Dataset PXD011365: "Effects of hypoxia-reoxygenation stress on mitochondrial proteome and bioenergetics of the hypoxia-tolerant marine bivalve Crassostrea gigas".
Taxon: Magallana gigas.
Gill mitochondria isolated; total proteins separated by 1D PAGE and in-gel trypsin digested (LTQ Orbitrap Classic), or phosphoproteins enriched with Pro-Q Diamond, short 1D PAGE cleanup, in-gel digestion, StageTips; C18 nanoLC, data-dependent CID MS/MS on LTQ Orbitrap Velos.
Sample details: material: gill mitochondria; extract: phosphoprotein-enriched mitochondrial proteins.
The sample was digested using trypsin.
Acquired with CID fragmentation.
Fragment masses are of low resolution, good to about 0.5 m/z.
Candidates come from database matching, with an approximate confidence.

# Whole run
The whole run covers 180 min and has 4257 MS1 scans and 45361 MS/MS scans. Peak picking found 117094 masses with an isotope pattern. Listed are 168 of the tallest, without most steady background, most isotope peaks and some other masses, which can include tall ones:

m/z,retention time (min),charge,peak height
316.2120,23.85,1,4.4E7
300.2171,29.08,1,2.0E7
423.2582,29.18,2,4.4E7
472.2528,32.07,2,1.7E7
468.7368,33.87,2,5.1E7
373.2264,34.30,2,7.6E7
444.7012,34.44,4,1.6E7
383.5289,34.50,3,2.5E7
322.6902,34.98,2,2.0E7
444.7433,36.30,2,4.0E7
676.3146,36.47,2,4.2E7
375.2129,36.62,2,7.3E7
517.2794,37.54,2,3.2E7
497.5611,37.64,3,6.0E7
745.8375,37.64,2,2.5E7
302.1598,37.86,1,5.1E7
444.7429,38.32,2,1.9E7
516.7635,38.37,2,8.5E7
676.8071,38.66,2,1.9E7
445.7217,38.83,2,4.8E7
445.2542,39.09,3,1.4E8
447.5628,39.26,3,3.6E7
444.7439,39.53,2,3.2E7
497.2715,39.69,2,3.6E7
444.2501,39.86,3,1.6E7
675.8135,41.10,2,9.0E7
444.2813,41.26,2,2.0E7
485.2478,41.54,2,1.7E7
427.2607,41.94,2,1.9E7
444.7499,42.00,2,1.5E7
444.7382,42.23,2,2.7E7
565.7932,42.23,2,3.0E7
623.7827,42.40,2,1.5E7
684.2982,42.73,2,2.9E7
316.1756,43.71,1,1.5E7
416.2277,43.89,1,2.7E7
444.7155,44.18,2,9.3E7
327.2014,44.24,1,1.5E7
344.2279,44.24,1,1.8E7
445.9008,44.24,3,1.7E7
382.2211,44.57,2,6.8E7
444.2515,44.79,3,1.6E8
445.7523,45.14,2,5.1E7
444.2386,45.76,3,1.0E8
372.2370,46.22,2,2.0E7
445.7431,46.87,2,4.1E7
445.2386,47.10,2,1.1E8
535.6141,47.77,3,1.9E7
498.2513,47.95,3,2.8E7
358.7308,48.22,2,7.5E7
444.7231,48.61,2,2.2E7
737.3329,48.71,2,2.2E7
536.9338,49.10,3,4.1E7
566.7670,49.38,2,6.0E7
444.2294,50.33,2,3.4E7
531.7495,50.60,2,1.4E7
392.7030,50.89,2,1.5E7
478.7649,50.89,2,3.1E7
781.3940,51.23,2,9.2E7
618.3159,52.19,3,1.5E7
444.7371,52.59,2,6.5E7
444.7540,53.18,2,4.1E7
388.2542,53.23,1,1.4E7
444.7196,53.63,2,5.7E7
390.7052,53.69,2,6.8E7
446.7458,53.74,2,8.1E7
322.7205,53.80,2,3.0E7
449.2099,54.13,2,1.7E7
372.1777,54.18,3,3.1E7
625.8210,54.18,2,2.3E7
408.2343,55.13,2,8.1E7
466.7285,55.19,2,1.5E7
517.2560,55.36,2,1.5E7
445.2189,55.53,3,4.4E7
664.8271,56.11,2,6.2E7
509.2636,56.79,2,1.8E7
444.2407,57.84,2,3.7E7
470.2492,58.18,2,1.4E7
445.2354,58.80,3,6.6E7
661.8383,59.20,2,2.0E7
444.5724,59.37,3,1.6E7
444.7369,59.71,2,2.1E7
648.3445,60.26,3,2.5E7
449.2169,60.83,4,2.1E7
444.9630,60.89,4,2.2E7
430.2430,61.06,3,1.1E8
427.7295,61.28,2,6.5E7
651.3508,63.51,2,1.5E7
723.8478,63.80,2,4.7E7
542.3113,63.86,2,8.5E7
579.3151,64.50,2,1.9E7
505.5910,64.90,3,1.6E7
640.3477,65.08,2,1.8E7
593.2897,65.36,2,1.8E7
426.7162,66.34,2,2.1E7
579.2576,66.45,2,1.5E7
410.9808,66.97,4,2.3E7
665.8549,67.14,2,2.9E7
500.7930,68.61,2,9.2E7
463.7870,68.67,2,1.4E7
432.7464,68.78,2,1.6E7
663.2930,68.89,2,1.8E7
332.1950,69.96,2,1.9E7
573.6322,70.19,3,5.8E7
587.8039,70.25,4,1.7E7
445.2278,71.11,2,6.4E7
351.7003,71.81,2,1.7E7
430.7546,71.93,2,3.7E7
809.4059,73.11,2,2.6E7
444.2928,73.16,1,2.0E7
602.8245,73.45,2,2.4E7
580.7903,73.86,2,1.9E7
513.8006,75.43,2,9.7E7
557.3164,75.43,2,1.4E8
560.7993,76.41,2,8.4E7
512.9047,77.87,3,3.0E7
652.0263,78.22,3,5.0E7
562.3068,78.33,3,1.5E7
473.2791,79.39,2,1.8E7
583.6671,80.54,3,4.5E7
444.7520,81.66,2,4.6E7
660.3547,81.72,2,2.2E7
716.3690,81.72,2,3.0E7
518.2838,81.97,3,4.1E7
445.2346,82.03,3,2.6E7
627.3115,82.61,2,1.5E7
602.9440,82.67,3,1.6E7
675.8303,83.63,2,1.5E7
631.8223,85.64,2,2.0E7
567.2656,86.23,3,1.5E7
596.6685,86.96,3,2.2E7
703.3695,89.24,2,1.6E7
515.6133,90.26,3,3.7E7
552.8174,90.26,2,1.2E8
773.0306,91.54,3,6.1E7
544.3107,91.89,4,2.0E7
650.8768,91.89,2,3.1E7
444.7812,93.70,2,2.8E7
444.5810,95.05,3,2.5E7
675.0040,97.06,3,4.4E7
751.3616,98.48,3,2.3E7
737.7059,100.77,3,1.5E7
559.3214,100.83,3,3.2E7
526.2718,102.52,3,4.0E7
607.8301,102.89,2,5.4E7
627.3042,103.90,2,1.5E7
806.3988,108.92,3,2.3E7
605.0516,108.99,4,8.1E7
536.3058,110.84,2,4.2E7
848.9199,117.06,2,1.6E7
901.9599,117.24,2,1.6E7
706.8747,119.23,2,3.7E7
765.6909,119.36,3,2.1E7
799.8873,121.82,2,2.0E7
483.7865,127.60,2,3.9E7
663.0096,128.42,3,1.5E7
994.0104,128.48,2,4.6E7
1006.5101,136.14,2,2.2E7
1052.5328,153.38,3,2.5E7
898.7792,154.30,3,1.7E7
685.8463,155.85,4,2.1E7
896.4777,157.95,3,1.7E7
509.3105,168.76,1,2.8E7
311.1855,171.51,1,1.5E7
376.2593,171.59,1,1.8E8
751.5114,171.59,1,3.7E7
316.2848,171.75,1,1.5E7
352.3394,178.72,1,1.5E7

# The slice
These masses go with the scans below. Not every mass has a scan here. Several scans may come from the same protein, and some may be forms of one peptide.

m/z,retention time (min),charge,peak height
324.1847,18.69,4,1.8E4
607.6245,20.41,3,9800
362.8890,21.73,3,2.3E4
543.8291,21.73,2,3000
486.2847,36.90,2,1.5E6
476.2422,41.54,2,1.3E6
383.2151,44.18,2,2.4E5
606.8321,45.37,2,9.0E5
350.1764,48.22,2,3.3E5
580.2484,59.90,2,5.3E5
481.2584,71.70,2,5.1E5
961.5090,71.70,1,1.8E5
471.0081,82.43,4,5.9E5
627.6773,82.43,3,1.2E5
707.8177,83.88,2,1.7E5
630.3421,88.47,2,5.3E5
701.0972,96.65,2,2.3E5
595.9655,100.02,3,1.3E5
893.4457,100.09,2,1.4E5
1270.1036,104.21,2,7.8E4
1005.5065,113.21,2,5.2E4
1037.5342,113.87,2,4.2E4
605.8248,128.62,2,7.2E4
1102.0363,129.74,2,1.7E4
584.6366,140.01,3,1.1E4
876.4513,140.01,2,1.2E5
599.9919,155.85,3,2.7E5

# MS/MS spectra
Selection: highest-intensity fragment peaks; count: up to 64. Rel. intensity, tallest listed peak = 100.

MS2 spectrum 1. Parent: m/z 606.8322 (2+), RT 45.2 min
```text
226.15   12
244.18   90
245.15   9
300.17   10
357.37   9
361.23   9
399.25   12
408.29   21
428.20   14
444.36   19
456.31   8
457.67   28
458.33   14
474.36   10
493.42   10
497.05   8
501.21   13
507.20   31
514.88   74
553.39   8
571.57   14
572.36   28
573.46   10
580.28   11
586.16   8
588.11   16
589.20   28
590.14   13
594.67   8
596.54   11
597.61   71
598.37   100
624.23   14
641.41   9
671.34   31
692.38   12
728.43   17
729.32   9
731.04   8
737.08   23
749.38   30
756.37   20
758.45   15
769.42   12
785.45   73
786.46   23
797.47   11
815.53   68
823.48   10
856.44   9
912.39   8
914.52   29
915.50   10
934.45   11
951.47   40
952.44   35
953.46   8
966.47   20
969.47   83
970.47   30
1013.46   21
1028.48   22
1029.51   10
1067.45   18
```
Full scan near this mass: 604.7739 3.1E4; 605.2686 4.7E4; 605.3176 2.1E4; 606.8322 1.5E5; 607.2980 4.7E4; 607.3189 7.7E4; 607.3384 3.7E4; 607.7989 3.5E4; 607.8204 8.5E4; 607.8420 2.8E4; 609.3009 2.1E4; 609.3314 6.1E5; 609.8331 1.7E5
Annotated peaks: 226.15 -> y2-18; 244.18 -> y2; 357.37 -> y3; 428.20 -> b4; 444.36 -> y4; 514.88 -> y10^2+; 572.36 -> y5; 573.46 -> y5 13C; 597.61 -> precursor-18^2+; 641.41 -> b7; 671.34 -> y6; 728.43 -> y7; 729.32 -> y7 13C; 769.42 -> b8; 785.45 -> y8; 786.46 -> y8 13C; 856.44 -> b9; 914.52 -> y9; 915.50 -> y9 13C; 951.47 -> b10-18; 969.47 -> b10; 970.47 -> b10 13C; 1028.48 -> y10; 1029.51 -> y10 13C
Interpretation: ALNEGGVQSIPK (0.99)

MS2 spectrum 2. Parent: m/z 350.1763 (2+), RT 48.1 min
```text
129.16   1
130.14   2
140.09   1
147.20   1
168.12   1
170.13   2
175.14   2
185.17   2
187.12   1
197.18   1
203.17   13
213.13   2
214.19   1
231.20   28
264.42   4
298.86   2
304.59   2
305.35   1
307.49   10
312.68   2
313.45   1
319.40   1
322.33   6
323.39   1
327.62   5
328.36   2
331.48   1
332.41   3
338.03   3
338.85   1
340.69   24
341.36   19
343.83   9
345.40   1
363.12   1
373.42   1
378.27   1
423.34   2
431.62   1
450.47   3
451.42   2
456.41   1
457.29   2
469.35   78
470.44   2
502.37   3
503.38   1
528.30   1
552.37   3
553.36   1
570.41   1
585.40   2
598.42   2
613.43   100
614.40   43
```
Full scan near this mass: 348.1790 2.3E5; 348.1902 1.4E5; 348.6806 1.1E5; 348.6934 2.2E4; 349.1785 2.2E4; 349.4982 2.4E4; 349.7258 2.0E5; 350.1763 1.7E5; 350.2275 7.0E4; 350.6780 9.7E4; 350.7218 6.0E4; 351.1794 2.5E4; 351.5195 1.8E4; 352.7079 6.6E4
Annotated peaks: nothing assigned
Interpretation: no peptide assigned

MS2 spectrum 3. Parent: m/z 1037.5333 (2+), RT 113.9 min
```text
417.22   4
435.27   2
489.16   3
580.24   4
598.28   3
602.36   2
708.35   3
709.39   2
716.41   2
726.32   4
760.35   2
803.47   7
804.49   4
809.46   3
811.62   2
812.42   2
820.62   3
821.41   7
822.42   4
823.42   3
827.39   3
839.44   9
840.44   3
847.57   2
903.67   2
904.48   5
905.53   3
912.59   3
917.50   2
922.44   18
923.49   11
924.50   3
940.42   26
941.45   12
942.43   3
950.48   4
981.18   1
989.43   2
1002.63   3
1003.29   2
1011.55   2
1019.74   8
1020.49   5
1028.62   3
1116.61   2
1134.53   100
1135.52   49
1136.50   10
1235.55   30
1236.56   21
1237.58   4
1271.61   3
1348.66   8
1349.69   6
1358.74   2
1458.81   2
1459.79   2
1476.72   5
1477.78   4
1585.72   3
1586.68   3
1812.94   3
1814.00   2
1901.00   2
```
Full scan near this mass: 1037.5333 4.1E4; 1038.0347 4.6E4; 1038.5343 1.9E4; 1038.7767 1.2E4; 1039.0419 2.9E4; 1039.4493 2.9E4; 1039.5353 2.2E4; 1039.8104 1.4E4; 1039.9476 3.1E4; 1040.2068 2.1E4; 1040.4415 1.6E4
Annotated peaks: 417.22 -> b4-18; 435.27 -> b4; 489.16 -> y4; 580.24 -> b5-18; 598.28 -> b5; 602.36 -> y5; 708.35 -> b6-18; 716.41 -> y6; 726.32 -> b6; 803.47 -> y7; 804.49 -> y7 13C; 820.62 -> y14^2+; 821.41 -> b7-18; 839.44 -> b7; 840.44 -> b7 13C; 922.44 -> b8-18; 940.42 -> b8; 941.45 -> b8 13C; 950.48 -> y8; 1028.62 -> precursor-18^2+; 1134.53 -> y10; 1135.52 -> y10 13C; 1235.55 -> y11; 1236.56 -> y11 13C; 1271.61 -> b11; 1348.66 -> y12; 1349.69 -> y12 13C; 1476.72 -> y13; 1477.78 -> y13 13C; 1585.72 -> b14; 1586.68 -> b14 13C; 1812.94 -> b16; 1814.00 -> b16 13C
Interpretation: SYIAYQLTPSFSNIQVSR (0.99)

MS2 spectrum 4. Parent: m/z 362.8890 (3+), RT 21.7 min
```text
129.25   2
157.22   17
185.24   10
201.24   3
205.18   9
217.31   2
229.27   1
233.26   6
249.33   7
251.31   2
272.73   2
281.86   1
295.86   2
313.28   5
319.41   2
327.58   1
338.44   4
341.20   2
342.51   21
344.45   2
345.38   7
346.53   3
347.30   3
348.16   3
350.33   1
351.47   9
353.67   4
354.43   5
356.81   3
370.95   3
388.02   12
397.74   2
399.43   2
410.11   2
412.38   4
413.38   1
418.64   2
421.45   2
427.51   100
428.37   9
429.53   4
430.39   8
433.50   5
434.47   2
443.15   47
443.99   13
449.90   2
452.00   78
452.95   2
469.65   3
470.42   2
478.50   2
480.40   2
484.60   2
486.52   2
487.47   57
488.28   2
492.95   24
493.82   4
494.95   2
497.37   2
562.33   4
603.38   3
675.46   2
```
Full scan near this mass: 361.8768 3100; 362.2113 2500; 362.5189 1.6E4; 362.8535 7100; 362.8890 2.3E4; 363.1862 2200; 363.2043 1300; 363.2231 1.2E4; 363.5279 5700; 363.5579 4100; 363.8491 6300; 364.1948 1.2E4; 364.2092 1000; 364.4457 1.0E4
Annotated peaks: 157.22 -> a2; 185.24 -> b2; 313.28 -> b3; 338.44 -> y6^2+; 388.02 -> y7^2+; 412.38 -> b4; 413.38 -> b4 13C; 433.50 -> y4; 452.00 -> y8^2+; 487.47 -> y9^2+; 562.33 -> y5
Interpretation: LAQVIESAKK (0.99)

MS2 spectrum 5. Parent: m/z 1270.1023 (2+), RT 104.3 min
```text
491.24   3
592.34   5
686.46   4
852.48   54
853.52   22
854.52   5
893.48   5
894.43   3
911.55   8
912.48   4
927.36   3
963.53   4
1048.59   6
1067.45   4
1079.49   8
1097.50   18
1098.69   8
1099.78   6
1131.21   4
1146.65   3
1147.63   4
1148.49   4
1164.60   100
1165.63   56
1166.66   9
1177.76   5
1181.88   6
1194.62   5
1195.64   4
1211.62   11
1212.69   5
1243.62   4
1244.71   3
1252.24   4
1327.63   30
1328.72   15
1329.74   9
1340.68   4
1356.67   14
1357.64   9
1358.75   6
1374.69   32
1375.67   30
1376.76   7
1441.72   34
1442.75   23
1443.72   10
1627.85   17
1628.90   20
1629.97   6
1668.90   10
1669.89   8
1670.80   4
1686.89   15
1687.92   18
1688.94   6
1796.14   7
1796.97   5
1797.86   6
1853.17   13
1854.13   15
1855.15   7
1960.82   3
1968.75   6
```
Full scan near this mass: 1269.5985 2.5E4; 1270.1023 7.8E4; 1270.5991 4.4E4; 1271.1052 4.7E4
Annotated peaks: 491.24 -> y4; 592.34 -> y5; 686.46 -> b6; 852.48 -> y7; 853.52 -> y7 13C; 893.48 -> b9-18; 911.55 -> b9; 912.48 -> b9 13C; 963.53 -> y8-17; 1048.59 -> y18^2+; 1067.45 -> y9; 1079.49 -> b10-18; 1097.50 -> b10; 1098.69 -> b10 13C; 1146.65 -> y10-18; 1164.60 -> y10; 1165.63 -> y10 13C; 1194.62 -> b11-17; 1195.64 -> b11-17 13C; 1211.62 -> b11; 1212.69 -> b11 13C; 1327.63 -> y11; 1328.72 -> y11 13C; 1356.67 -> b12-18; 1374.69 -> b12; 1375.67 -> b12 13C; 1441.72 -> y12; 1442.75 -> y12 13C; 1627.85 -> y13; 1628.90 -> y13 13C; 1668.90 -> b15-18; 1669.89 -> b15-18 13C; 1686.89 -> b15; 1687.92 -> b15 13C
Interpretation: IIDTQDGPAWNYPSQPYTC[Carbamidomethyl]AIK selected as M+1 (0.95)

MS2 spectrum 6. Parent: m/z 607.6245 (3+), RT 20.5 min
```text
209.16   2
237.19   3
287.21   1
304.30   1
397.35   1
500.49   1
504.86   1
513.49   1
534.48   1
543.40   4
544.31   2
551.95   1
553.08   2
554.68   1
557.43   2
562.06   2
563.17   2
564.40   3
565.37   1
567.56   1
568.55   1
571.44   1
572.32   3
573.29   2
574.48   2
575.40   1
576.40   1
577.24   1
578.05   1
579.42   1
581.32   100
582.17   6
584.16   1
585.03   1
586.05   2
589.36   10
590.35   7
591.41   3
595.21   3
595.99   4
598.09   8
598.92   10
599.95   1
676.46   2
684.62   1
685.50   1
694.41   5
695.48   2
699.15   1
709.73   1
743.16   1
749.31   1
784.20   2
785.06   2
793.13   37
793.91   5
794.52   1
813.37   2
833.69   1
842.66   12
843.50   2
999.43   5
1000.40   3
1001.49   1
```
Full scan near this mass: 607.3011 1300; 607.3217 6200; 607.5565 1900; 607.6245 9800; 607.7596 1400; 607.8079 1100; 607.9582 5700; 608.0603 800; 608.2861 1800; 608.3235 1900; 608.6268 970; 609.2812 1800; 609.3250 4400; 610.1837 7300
Annotated peaks: 237.19 -> b2; 581.32 -> b5; 582.17 -> b5 13C; 694.41 -> b6; 695.48 -> b6 13C; 793.13 -> y13^2+; 813.37 -> y6; 842.66 -> y14^2+; 999.43 -> y8; 1000.40 -> y8 13C
Interpretation: HVSEQLKGENC[Propionamide]QYSK (0.65)

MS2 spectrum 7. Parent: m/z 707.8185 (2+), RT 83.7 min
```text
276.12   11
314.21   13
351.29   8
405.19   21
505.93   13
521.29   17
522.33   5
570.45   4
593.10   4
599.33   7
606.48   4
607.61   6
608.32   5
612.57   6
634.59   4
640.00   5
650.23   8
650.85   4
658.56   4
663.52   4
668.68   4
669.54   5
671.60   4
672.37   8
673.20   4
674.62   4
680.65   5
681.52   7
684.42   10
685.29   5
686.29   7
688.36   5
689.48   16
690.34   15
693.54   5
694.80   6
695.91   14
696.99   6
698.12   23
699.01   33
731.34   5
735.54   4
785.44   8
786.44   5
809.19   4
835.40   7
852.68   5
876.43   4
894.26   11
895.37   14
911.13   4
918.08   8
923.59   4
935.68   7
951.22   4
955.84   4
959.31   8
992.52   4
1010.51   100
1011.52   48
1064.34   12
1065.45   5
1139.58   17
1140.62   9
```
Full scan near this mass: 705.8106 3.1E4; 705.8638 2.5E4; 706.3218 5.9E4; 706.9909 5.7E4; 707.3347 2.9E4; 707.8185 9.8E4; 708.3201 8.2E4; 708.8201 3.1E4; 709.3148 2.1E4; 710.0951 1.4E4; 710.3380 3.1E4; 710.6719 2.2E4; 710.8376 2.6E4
Annotated peaks: 276.12 -> b2; 351.29 -> y3; 405.19 -> b3; 505.93 -> y9^2+; 521.29 -> y5; 522.33 -> y5 13C; 684.42 -> y6; 685.29 -> y6 13C; 699.01 -> precursor-18^2+; 731.34 -> b6; 785.44 -> y7; 786.44 -> y7 13C; 894.26 -> b7; 992.52 -> y9-18; 1010.51 -> y9; 1011.52 -> y9 13C; 1064.34 -> b9; 1065.45 -> b9 13C; 1139.58 -> y10; 1140.62 -> y10 13C
Interpretation: DC[Carbamidomethyl]EPQTYGIGFK (0.99)

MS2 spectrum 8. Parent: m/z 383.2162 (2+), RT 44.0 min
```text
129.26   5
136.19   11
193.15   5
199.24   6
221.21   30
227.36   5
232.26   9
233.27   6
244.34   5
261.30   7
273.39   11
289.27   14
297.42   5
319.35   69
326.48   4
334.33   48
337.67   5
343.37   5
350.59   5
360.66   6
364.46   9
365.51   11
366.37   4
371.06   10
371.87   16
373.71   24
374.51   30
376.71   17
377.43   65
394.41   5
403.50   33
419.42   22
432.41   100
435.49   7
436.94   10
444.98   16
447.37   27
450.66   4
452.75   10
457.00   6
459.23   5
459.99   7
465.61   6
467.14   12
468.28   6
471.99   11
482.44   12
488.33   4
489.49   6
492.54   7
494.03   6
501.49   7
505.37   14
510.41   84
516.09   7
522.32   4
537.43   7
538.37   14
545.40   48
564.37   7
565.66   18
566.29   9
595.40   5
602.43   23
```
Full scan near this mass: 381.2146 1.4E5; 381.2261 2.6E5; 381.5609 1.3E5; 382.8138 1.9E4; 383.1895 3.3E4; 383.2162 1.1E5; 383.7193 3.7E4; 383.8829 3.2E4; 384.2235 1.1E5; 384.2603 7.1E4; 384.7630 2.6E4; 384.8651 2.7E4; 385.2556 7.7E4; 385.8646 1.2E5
Annotated peaks: 193.15 -> a2; 221.21 -> b2; 232.26 -> y2; 273.39 -> y5^2+; 319.35 -> y3; 334.33 -> b3; 374.51 -> precursor-18^2+; 419.42 -> a4; 432.41 -> y4; 447.37 -> b4; 545.40 -> y5; 602.43 -> y6
Interpretation: YGLISGR (0.50); else YGLLSGR (0.50)
Mass alone cannot separate the I and L versions.

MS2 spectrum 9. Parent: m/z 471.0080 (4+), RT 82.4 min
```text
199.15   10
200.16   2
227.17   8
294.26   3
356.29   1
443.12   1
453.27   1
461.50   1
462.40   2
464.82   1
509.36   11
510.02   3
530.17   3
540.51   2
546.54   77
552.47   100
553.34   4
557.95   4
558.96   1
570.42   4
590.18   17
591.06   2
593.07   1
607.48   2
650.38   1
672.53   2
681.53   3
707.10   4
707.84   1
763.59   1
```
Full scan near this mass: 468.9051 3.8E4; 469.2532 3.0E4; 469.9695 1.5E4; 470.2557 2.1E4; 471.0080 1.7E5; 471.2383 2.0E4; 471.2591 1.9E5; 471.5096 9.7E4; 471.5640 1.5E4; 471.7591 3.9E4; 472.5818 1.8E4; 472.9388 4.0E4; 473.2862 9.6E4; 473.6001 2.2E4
Annotated peaks: 199.15 -> a2; 227.17 -> b2; 294.26 -> y2; 509.36 -> y8^2+; 530.17 -> b14^3+; 552.47 -> y14^3+; 557.95 -> y9^2+; 590.18 -> y15^3+; 672.53 -> b12^2+; 707.10 -> y12^2+
Interpretation: LLEIAQVPKDHVDEFK (0.99)

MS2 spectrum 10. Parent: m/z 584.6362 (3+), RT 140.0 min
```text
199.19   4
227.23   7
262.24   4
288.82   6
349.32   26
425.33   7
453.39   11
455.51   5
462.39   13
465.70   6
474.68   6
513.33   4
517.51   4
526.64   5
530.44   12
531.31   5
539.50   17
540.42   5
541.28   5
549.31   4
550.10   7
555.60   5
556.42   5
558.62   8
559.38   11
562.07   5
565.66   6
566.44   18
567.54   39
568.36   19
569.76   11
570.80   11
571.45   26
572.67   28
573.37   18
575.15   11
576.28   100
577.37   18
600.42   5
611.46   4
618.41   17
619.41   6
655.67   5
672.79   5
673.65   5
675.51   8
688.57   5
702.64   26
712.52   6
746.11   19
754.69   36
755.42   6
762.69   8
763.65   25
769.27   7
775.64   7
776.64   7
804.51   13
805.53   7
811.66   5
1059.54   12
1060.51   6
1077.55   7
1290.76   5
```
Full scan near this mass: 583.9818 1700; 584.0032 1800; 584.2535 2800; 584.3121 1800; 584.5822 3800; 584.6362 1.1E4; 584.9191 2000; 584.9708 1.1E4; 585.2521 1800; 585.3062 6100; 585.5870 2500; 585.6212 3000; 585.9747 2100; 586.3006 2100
Annotated peaks: 199.19 -> a2; 227.23 -> b2; 262.24 -> y2; 288.82 -> y5^2+; 349.32 -> y3; 462.39 -> y4; 530.44 -> b9-18^2+; 539.50 -> b9^2+; 567.54 -> y10^2+; 576.28 -> y5; 577.37 -> y5 13C; 600.42 -> b5-18; 618.41 -> b5; 619.41 -> b5 13C; 675.51 -> y6; 702.64 -> b12^2+; 746.11 -> b13^2+; 754.69 -> y13-18^2+; 763.65 -> y13^2+; 804.51 -> b6; 805.53 -> b6 13C; 1059.54 -> b9-18; 1060.51 -> b9-18 13C; 1077.55 -> b9; 1290.76 -> b11
Interpretation: LLYDIWGDTVNISSR (0.99)

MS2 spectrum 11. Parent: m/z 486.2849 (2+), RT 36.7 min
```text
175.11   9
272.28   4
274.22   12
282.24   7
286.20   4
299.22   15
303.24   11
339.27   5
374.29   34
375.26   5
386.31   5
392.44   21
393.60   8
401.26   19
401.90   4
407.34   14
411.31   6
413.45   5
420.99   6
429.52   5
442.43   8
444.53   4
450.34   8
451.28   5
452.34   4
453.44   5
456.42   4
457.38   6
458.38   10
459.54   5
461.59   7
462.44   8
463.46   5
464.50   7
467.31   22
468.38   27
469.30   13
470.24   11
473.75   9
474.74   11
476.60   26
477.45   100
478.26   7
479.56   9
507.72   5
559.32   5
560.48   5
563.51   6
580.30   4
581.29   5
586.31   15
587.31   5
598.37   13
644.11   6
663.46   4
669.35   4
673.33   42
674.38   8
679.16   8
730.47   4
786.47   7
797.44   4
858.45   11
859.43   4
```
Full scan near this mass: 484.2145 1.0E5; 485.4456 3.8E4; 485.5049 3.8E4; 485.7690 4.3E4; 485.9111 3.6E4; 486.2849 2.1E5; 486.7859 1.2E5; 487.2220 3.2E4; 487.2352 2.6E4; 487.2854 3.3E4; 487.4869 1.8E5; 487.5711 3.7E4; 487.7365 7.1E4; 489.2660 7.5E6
Annotated peaks: 175.11 -> y1; 282.24 -> b3-17; 286.20 -> y2-17; 299.22 -> b3; 303.24 -> y2; 374.29 -> y3; 375.26 -> y3 13C; 386.31 -> b4; 392.44 -> y7-18^2+; 401.26 -> y7^2+; 467.31 -> b5-18; 468.38 -> b5-17; 477.45 -> precursor-18^2+; 580.30 -> b6-18; 581.29 -> b6-17; 586.31 -> y5; 587.31 -> y5 13C; 598.37 -> b6; 669.35 -> b7; 673.33 -> y6; 674.38 -> y6 13C; 797.44 -> b8; 858.45 -> y8; 859.43 -> y8 13C
Interpretation: IGQSVLAQR (0.99)

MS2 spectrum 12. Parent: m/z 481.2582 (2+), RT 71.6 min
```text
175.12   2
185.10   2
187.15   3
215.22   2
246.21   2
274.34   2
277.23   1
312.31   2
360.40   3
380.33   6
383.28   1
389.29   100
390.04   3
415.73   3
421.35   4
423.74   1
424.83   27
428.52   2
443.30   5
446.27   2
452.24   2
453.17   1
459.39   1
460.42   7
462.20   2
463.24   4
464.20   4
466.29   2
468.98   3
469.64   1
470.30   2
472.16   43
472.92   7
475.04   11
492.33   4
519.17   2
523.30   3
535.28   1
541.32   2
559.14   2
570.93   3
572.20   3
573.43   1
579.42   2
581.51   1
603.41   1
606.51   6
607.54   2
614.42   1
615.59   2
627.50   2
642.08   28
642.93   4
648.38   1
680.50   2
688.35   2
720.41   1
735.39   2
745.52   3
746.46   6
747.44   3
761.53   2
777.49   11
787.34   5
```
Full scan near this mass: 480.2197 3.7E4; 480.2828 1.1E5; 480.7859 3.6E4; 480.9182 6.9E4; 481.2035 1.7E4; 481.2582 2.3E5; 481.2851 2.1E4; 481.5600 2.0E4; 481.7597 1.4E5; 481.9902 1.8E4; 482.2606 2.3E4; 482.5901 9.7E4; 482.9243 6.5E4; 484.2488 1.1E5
Annotated peaks: 175.12 -> y1; 389.29 -> y7^2+; 421.35 -> y3; 424.83 -> y8^2+; 452.24 -> b5-18; 472.16 -> precursor-18^2+; 492.33 -> y4; 523.30 -> b6-18; 541.32 -> b6; 579.42 -> y5; 680.50 -> y6; 777.49 -> y7; 787.34 -> b8
Interpretation: [Acetyl]-AAPTSAFVR (0.99)

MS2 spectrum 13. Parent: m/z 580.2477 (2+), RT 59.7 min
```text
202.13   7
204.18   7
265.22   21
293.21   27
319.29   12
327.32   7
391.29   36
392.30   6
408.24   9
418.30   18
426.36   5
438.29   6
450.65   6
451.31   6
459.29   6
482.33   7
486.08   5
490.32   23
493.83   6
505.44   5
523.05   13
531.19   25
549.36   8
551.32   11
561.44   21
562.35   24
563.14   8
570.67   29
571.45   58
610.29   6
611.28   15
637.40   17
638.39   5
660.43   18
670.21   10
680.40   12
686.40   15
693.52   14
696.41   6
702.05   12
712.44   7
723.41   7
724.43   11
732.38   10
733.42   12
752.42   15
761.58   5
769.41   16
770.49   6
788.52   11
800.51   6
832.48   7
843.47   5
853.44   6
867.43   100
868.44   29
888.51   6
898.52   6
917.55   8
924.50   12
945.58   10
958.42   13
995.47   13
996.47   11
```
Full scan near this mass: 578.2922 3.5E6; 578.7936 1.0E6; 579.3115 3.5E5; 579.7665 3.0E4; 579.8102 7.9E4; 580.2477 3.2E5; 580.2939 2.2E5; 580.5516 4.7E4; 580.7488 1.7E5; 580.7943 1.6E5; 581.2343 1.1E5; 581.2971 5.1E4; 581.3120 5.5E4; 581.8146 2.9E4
Annotated peaks: 265.22 -> a2; 293.21 -> b2; 319.29 -> y5^2+; 391.29 -> y3; 392.30 -> y3 13C; 408.24 -> b3; 490.32 -> y4; 571.45 -> precursor-18^2+; 637.40 -> y5; 638.39 -> y5 13C; 670.21 -> b5; 752.42 -> y6; 769.41 -> b6; 770.49 -> b6 13C; 867.43 -> y7; 868.44 -> y7 13C; 996.47 -> y8
Interpretation: YEDDFVSER (0.99)

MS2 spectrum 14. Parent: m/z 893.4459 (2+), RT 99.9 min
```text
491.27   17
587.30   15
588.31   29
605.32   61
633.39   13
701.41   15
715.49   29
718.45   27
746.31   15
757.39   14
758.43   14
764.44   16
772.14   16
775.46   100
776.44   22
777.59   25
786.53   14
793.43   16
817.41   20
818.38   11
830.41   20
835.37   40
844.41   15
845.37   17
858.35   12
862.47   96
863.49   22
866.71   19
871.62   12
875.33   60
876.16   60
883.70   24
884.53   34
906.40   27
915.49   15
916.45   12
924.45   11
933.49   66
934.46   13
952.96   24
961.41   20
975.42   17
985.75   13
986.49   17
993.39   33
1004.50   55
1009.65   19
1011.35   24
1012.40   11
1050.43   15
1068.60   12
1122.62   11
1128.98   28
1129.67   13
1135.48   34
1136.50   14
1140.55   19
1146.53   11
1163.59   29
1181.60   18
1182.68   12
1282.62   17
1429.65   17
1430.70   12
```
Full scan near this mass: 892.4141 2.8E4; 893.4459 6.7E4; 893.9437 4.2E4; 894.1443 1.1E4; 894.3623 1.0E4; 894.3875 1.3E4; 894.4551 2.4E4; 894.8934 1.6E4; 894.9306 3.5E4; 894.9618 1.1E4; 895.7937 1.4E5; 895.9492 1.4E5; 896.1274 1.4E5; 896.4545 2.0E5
Annotated peaks: 491.27 -> y4; 587.30 -> y5-18; 588.31 -> y5-17; 605.32 -> y5; 633.39 -> b6-18; 701.41 -> y6-17; 718.45 -> y6; 757.39 -> y7-18; 764.44 -> b7-18; 775.46 -> y7; 776.44 -> y7 13C; 786.53 -> y15^2+; 835.37 -> b8-18; 844.41 -> y8-18; 862.47 -> y8; 863.49 -> y8 13C; 884.53 -> precursor-18^2+; 906.40 -> b9-18; 915.49 -> y9-18; 924.45 -> b9; 933.49 -> y9; 934.46 -> y9 13C; 986.49 -> y10-18; 993.39 -> b10-18; 1004.50 -> y10; 1050.43 -> b11-18; 1068.60 -> b11; 1135.48 -> y11; 1136.50 -> y11 13C; 1163.59 -> b12-18; 1181.60 -> b12; 1182.68 -> b12 13C; 1282.62 -> y12
Interpretation: TITSTFMAASGLNTQSR (0.99)

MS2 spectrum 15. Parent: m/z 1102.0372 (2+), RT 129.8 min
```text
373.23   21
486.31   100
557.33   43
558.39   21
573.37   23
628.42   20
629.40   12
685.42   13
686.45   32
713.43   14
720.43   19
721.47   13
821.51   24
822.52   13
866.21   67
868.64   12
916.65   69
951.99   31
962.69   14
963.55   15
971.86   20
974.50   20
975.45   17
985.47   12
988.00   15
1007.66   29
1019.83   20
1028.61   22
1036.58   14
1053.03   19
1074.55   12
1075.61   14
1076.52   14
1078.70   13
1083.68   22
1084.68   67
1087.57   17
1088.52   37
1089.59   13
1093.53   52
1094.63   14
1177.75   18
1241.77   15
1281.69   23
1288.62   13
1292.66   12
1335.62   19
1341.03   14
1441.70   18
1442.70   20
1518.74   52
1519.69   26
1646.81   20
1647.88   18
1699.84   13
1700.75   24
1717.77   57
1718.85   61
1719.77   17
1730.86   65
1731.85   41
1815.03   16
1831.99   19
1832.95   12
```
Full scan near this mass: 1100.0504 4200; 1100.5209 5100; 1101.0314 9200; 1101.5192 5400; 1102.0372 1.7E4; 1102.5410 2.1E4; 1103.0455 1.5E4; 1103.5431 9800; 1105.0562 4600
Annotated peaks: 486.31 -> y4; 557.33 -> y5; 558.39 -> y5 13C; 720.43 -> y6; 821.51 -> y7; 822.52 -> y7 13C; 963.55 -> b8; 988.00 -> y17^2+; 1036.58 -> y9; 1075.61 -> y10-18; 1093.53 -> y10; 1094.63 -> y10 13C; 1441.70 -> y13; 1442.70 -> y13 13C; 1646.81 -> b14; 1647.88 -> b14 13C; 1699.84 -> b15-18; 1700.75 -> b15-17; 1717.77 -> b15; 1718.85 -> b15 13C
Interpretation: DIIQEYSNFGSQTYAPLTR (0.99)

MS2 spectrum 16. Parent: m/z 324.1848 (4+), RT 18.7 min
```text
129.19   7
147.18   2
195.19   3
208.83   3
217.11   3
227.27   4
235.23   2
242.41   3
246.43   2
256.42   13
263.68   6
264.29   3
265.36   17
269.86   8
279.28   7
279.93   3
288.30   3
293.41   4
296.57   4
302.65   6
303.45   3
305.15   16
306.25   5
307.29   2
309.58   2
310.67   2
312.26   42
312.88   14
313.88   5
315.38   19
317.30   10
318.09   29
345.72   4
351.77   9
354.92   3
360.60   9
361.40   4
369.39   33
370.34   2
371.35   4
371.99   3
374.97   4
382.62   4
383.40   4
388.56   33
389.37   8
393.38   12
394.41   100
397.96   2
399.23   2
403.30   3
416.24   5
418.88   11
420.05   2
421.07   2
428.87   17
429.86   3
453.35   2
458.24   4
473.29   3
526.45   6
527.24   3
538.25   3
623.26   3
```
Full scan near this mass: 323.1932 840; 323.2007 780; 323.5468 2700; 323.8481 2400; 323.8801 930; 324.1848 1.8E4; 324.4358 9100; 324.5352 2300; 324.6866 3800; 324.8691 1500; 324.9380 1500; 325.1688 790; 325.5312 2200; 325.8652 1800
Annotated peaks: 147.18 -> y1; 312.26 -> y5^2+; 351.77 -> y9^3+; 369.39 -> y6^2+; 394.41 -> y10^3+; 418.88 -> y7^2+; 458.24 -> b4; 623.26 -> y5
Interpretation: LKSEVNPHIEK (0.99)

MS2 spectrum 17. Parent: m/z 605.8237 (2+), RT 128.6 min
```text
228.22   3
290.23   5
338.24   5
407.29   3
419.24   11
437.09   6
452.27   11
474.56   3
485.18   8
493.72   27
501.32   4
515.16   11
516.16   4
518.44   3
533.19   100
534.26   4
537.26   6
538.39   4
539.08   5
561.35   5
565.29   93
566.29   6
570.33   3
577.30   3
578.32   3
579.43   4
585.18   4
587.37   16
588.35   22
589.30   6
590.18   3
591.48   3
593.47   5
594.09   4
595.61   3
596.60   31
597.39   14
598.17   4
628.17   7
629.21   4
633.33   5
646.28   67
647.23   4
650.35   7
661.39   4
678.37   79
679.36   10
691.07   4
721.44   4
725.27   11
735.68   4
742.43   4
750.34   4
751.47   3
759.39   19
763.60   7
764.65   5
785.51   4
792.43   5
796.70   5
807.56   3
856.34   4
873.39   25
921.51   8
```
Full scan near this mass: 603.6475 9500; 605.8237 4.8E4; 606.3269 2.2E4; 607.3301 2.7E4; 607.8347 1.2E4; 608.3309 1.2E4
Annotated peaks: 290.23 -> y2; 338.24 -> b3; 419.24 -> y3; 452.27 -> b4; 493.72 -> y8^2+; 515.16 -> y4-18; 533.19 -> y4; 534.26 -> y4 13C; 537.26 -> a5; 565.29 -> b5; 566.29 -> b5 13C; 596.60 -> precursor-18^2+; 628.17 -> y5-18; 646.28 -> y5; 647.23 -> y5 13C; 650.35 -> a6; 661.39 -> b6-17; 678.37 -> b6; 679.36 -> b6 13C; 742.43 -> y6-17; 759.39 -> y6; 792.43 -> b7; 856.34 -> y7-17; 873.39 -> y7; 921.51 -> b8
Interpretation: [Gln->pyro-Glu]-QIINLINEDR (0.99)

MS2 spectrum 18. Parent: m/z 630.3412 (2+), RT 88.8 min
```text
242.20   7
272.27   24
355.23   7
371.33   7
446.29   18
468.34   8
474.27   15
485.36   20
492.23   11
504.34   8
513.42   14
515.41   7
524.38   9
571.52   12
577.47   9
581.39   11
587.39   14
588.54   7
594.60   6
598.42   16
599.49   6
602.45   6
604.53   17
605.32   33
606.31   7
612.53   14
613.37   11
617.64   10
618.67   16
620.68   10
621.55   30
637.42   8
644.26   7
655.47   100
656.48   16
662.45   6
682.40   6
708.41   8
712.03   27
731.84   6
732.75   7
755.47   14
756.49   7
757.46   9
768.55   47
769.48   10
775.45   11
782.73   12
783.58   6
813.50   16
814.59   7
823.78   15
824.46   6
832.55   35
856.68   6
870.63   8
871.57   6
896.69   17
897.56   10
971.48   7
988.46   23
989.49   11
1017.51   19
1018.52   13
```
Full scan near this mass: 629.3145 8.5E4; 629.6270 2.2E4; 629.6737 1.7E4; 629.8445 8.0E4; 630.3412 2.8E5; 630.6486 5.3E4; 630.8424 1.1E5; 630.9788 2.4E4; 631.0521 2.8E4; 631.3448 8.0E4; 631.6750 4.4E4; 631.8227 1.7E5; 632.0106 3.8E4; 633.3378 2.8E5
Annotated peaks: 272.27 -> y2; 371.33 -> y3; 468.34 -> y4-17; 474.27 -> b5-18; 485.36 -> y4; 492.23 -> b5; 513.42 -> y10^2+; 581.39 -> y5-17; 587.39 -> b6-18; 588.54 -> b6-18 13C; 598.42 -> y5; 599.49 -> y5 13C; 605.32 -> b6; 606.31 -> b6 13C; 621.55 -> precursor-18^2+; 637.42 -> y6-18; 655.47 -> y6; 656.48 -> y6 13C; 662.45 -> b7; 757.46 -> b8-18; 768.55 -> y7; 769.48 -> y7 13C; 775.45 -> b8; 896.69 -> y9; 897.56 -> y9 13C; 971.48 -> b10-17; 988.46 -> b10; 989.49 -> b10 13C
Interpretation: SFEGAIGINVPR (0.99)

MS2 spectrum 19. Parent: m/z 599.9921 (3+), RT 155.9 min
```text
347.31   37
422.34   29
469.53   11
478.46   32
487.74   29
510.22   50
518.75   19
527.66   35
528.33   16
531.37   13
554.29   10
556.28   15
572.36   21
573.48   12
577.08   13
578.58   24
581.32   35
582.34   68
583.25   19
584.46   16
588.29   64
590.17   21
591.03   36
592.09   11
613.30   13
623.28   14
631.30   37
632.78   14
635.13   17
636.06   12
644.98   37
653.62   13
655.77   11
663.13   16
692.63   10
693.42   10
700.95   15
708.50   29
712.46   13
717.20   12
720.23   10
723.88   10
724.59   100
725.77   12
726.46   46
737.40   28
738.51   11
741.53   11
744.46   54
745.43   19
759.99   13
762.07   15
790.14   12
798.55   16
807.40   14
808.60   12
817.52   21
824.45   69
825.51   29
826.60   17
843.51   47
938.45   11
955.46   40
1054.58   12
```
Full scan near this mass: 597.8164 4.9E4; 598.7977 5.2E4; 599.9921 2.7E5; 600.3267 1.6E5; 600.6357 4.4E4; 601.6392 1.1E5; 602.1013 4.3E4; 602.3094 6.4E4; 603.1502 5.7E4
Annotated peaks: 347.31 -> y3; 422.34 -> b8^2+; 478.46 -> y8^2+; 487.74 -> b9^2+; 510.22 -> y4; 527.66 -> y9^2+; 531.37 -> b10^2+; 588.29 -> b11^2+; 613.30 -> b6-18; 623.28 -> y5; 631.30 -> b6; 644.98 -> b12^2+; 726.46 -> b13^2+; 737.40 -> y6; 738.51 -> y6 13C; 744.46 -> b7; 745.43 -> b7 13C; 798.55 -> y14^2+; 807.40 -> y7-17; 817.52 -> b15-18^2+; 824.45 -> y7; 825.51 -> y7 13C; 843.51 -> b8; 955.46 -> y8; 1054.58 -> y9
Interpretation: TTSDLLIVMSNLYSLK (0.99)

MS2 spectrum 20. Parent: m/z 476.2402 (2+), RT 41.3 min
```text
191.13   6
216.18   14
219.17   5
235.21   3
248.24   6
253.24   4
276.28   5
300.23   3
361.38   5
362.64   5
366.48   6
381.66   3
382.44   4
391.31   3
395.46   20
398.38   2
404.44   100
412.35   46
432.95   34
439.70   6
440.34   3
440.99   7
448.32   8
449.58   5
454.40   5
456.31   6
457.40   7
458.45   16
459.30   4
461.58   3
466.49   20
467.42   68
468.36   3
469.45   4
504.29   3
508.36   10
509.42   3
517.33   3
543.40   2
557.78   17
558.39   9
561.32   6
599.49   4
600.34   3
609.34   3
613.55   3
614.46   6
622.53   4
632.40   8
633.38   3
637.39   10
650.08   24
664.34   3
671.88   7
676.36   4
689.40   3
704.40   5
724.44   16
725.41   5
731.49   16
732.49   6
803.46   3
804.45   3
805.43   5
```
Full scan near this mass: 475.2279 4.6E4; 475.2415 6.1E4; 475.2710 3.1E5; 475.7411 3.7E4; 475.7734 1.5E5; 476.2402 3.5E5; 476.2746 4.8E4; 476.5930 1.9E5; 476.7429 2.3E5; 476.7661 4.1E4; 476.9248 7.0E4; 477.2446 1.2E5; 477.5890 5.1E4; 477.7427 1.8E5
Annotated peaks: nothing assigned
Interpretation: unassigned

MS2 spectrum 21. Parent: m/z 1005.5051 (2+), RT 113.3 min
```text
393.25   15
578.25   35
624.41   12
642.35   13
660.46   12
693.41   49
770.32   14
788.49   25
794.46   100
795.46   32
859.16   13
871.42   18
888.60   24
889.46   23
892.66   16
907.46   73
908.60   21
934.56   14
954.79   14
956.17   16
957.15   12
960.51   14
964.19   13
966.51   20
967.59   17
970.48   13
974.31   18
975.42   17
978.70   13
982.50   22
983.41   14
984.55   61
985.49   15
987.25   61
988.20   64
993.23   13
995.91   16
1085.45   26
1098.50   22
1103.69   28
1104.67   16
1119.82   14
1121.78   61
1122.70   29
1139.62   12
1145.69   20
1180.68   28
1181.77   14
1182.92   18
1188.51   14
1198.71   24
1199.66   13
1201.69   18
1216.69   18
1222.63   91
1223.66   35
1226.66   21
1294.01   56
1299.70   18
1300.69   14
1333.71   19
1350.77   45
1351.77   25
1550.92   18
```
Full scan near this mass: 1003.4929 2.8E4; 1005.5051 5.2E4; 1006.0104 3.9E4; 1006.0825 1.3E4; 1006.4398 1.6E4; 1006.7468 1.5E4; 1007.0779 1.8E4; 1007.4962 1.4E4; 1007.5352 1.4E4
Annotated peaks: 393.25 -> y3; 578.25 -> y5; 642.35 -> b6-18; 660.46 -> b6; 693.41 -> y6; 770.32 -> b7-18; 788.49 -> b7; 794.46 -> y7; 795.46 -> y7 13C; 871.42 -> b8-18; 907.46 -> y8; 908.60 -> y8 13C; 984.55 -> b9-18; 1085.45 -> b10-18; 1103.69 -> b10 or y10-18; 1121.78 -> y10; 1122.70 -> y10 13C; 1198.71 -> b11-18; 1216.69 -> b11; 1222.63 -> y11; 1223.66 -> y11 13C; 1299.70 -> b12-18; 1333.71 -> y12-17; 1350.77 -> y12; 1351.77 -> y12 13C; 1550.92 -> y14
Interpretation: SEDQSLQTLTLTDGQVFK (0.99)

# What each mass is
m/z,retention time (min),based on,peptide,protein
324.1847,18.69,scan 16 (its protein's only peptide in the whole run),LKSEVNPHIEK,Nodal modulator 3 (K1Q4H2) (rests on one peptide)
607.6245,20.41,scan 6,HVSEQLKGENC[Propionamide]QYSK (uncertain),"Adenylate cyclase type 9 (A0A8W8LAS6), if the peptide is right"
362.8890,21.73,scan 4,LAQVIESAKK,Polypeptide N-acetylgalactosaminyltransferase 5 (K1QCI8)
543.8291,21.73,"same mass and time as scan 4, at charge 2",LAQVIESAKK,Polypeptide N-acetylgalactosaminyltransferase 5 (K1QCI8)
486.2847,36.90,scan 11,IGQSVLAQR,Adenylate cyclase type 9 (A0A8W8LAS6)
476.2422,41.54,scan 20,no label,-
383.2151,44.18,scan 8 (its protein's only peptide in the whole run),YGLISGR (I or L uncertain),HYR domain-containing protein (A0A8W8KAR6) (rests on one peptide)
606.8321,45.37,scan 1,ALNEGGVQSIPK,Electron transfer flavoprotein-ubiquinone oxidoreductase (A0A8W8LAQ8)
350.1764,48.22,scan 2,no label,-
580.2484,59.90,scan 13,YEDDFVSER,Sorting nexin-33 (K1PNG7)
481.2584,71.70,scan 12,[Acetyl]-AAPTSAFVR,UTP--glucose-1-phosphate uridylyltransferase (A0A8W8ICT5)
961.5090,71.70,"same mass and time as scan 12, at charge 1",[Acetyl]-AAPTSAFVR,UTP--glucose-1-phosphate uridylyltransferase (A0A8W8ICT5)
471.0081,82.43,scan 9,LLEIAQVPKDHVDEFK,UTP--glucose-1-phosphate uridylyltransferase (A0A8W8ICT5)
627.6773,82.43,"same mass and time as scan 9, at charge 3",LLEIAQVPKDHVDEFK,UTP--glucose-1-phosphate uridylyltransferase (A0A8W8ICT5)
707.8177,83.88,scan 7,DC[Carbamidomethyl]EPQTYGIGFK,Electron transfer flavoprotein-ubiquinone oxidoreductase (A0A8W8LAQ8)
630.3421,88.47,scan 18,SFEGAIGINVPR,UTP--glucose-1-phosphate uridylyltransferase (A0A8W8ICT5)
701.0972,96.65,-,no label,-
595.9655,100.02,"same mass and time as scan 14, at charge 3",TITSTFMAASGLNTQSR,Adenylate cyclase type 9 (A0A8W8LAS6)
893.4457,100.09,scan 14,TITSTFMAASGLNTQSR,Adenylate cyclase type 9 (A0A8W8LAS6)
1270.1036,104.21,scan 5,IIDTQDGPAWNYPSQPYTC[Carbamidomethyl]AIK selected as M+1,Sorting nexin-33 (K1PNG7)
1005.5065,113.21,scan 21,SEDQSLQTLTLTDGQVFK,a variant or close relative of ER membrane protein complex subunit 1 (K1RUM2)
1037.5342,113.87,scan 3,SYIAYQLTPSFSNIQVSR,Sorting nexin-33 (K1PNG7)
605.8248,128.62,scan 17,[Gln->pyro-Glu]-QIINLINEDR,Adenylate cyclase type 9 (A0A8W8LAS6)
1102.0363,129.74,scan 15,DIIQEYSNFGSQTYAPLTR,Cilia- and flagella-associated protein 91 (A0A8W8L095)
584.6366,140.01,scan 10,LLYDIWGDTVNISSR,Adenylate cyclase type 9 (A0A8W8LAS6)
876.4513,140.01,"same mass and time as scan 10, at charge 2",LLYDIWGDTVNISSR,Adenylate cyclase type 9 (A0A8W8LAS6)
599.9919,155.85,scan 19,TTSDLLIVMSNLYSLK,UTP--glucose-1-phosphate uridylyltransferase (A0A8W8ICT5)

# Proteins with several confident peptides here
- Scans 1 and 7: 2 peptides of Electron transfer flavoprotein-ubiquinone oxidoreductase (A0A8W8LAQ8, Magallana gigas). These scans cover residues 260-271 and 359-370 of its 613 residues.
- Scans 3, 5 and 13: 3 peptides of Sorting nexin-33 (CGI_10012219, K1PNG7, Magallana gigas). These scans cover residues 287-308, 321-338 and 371-379 of its 647 residues.
- Scans 9, 12, 18 and 19: 4 peptides of UTP--glucose-1-phosphate uridylyltransferase (A0A8W8ICT5, Magallana gigas). These scans cover residues 449-457, 749-764, 889-900 and 908-923 of its 1019 residues.
- Scans 10, 11, 14 and 17: 4 peptides of Adenylate cyclase type 9 (A0A8W8LAS6, Magallana gigas). These scans cover residues 228-236, 600-609, 988-1004 and 1061-1075 of its 1130 residues. Scan 6 may belong here too.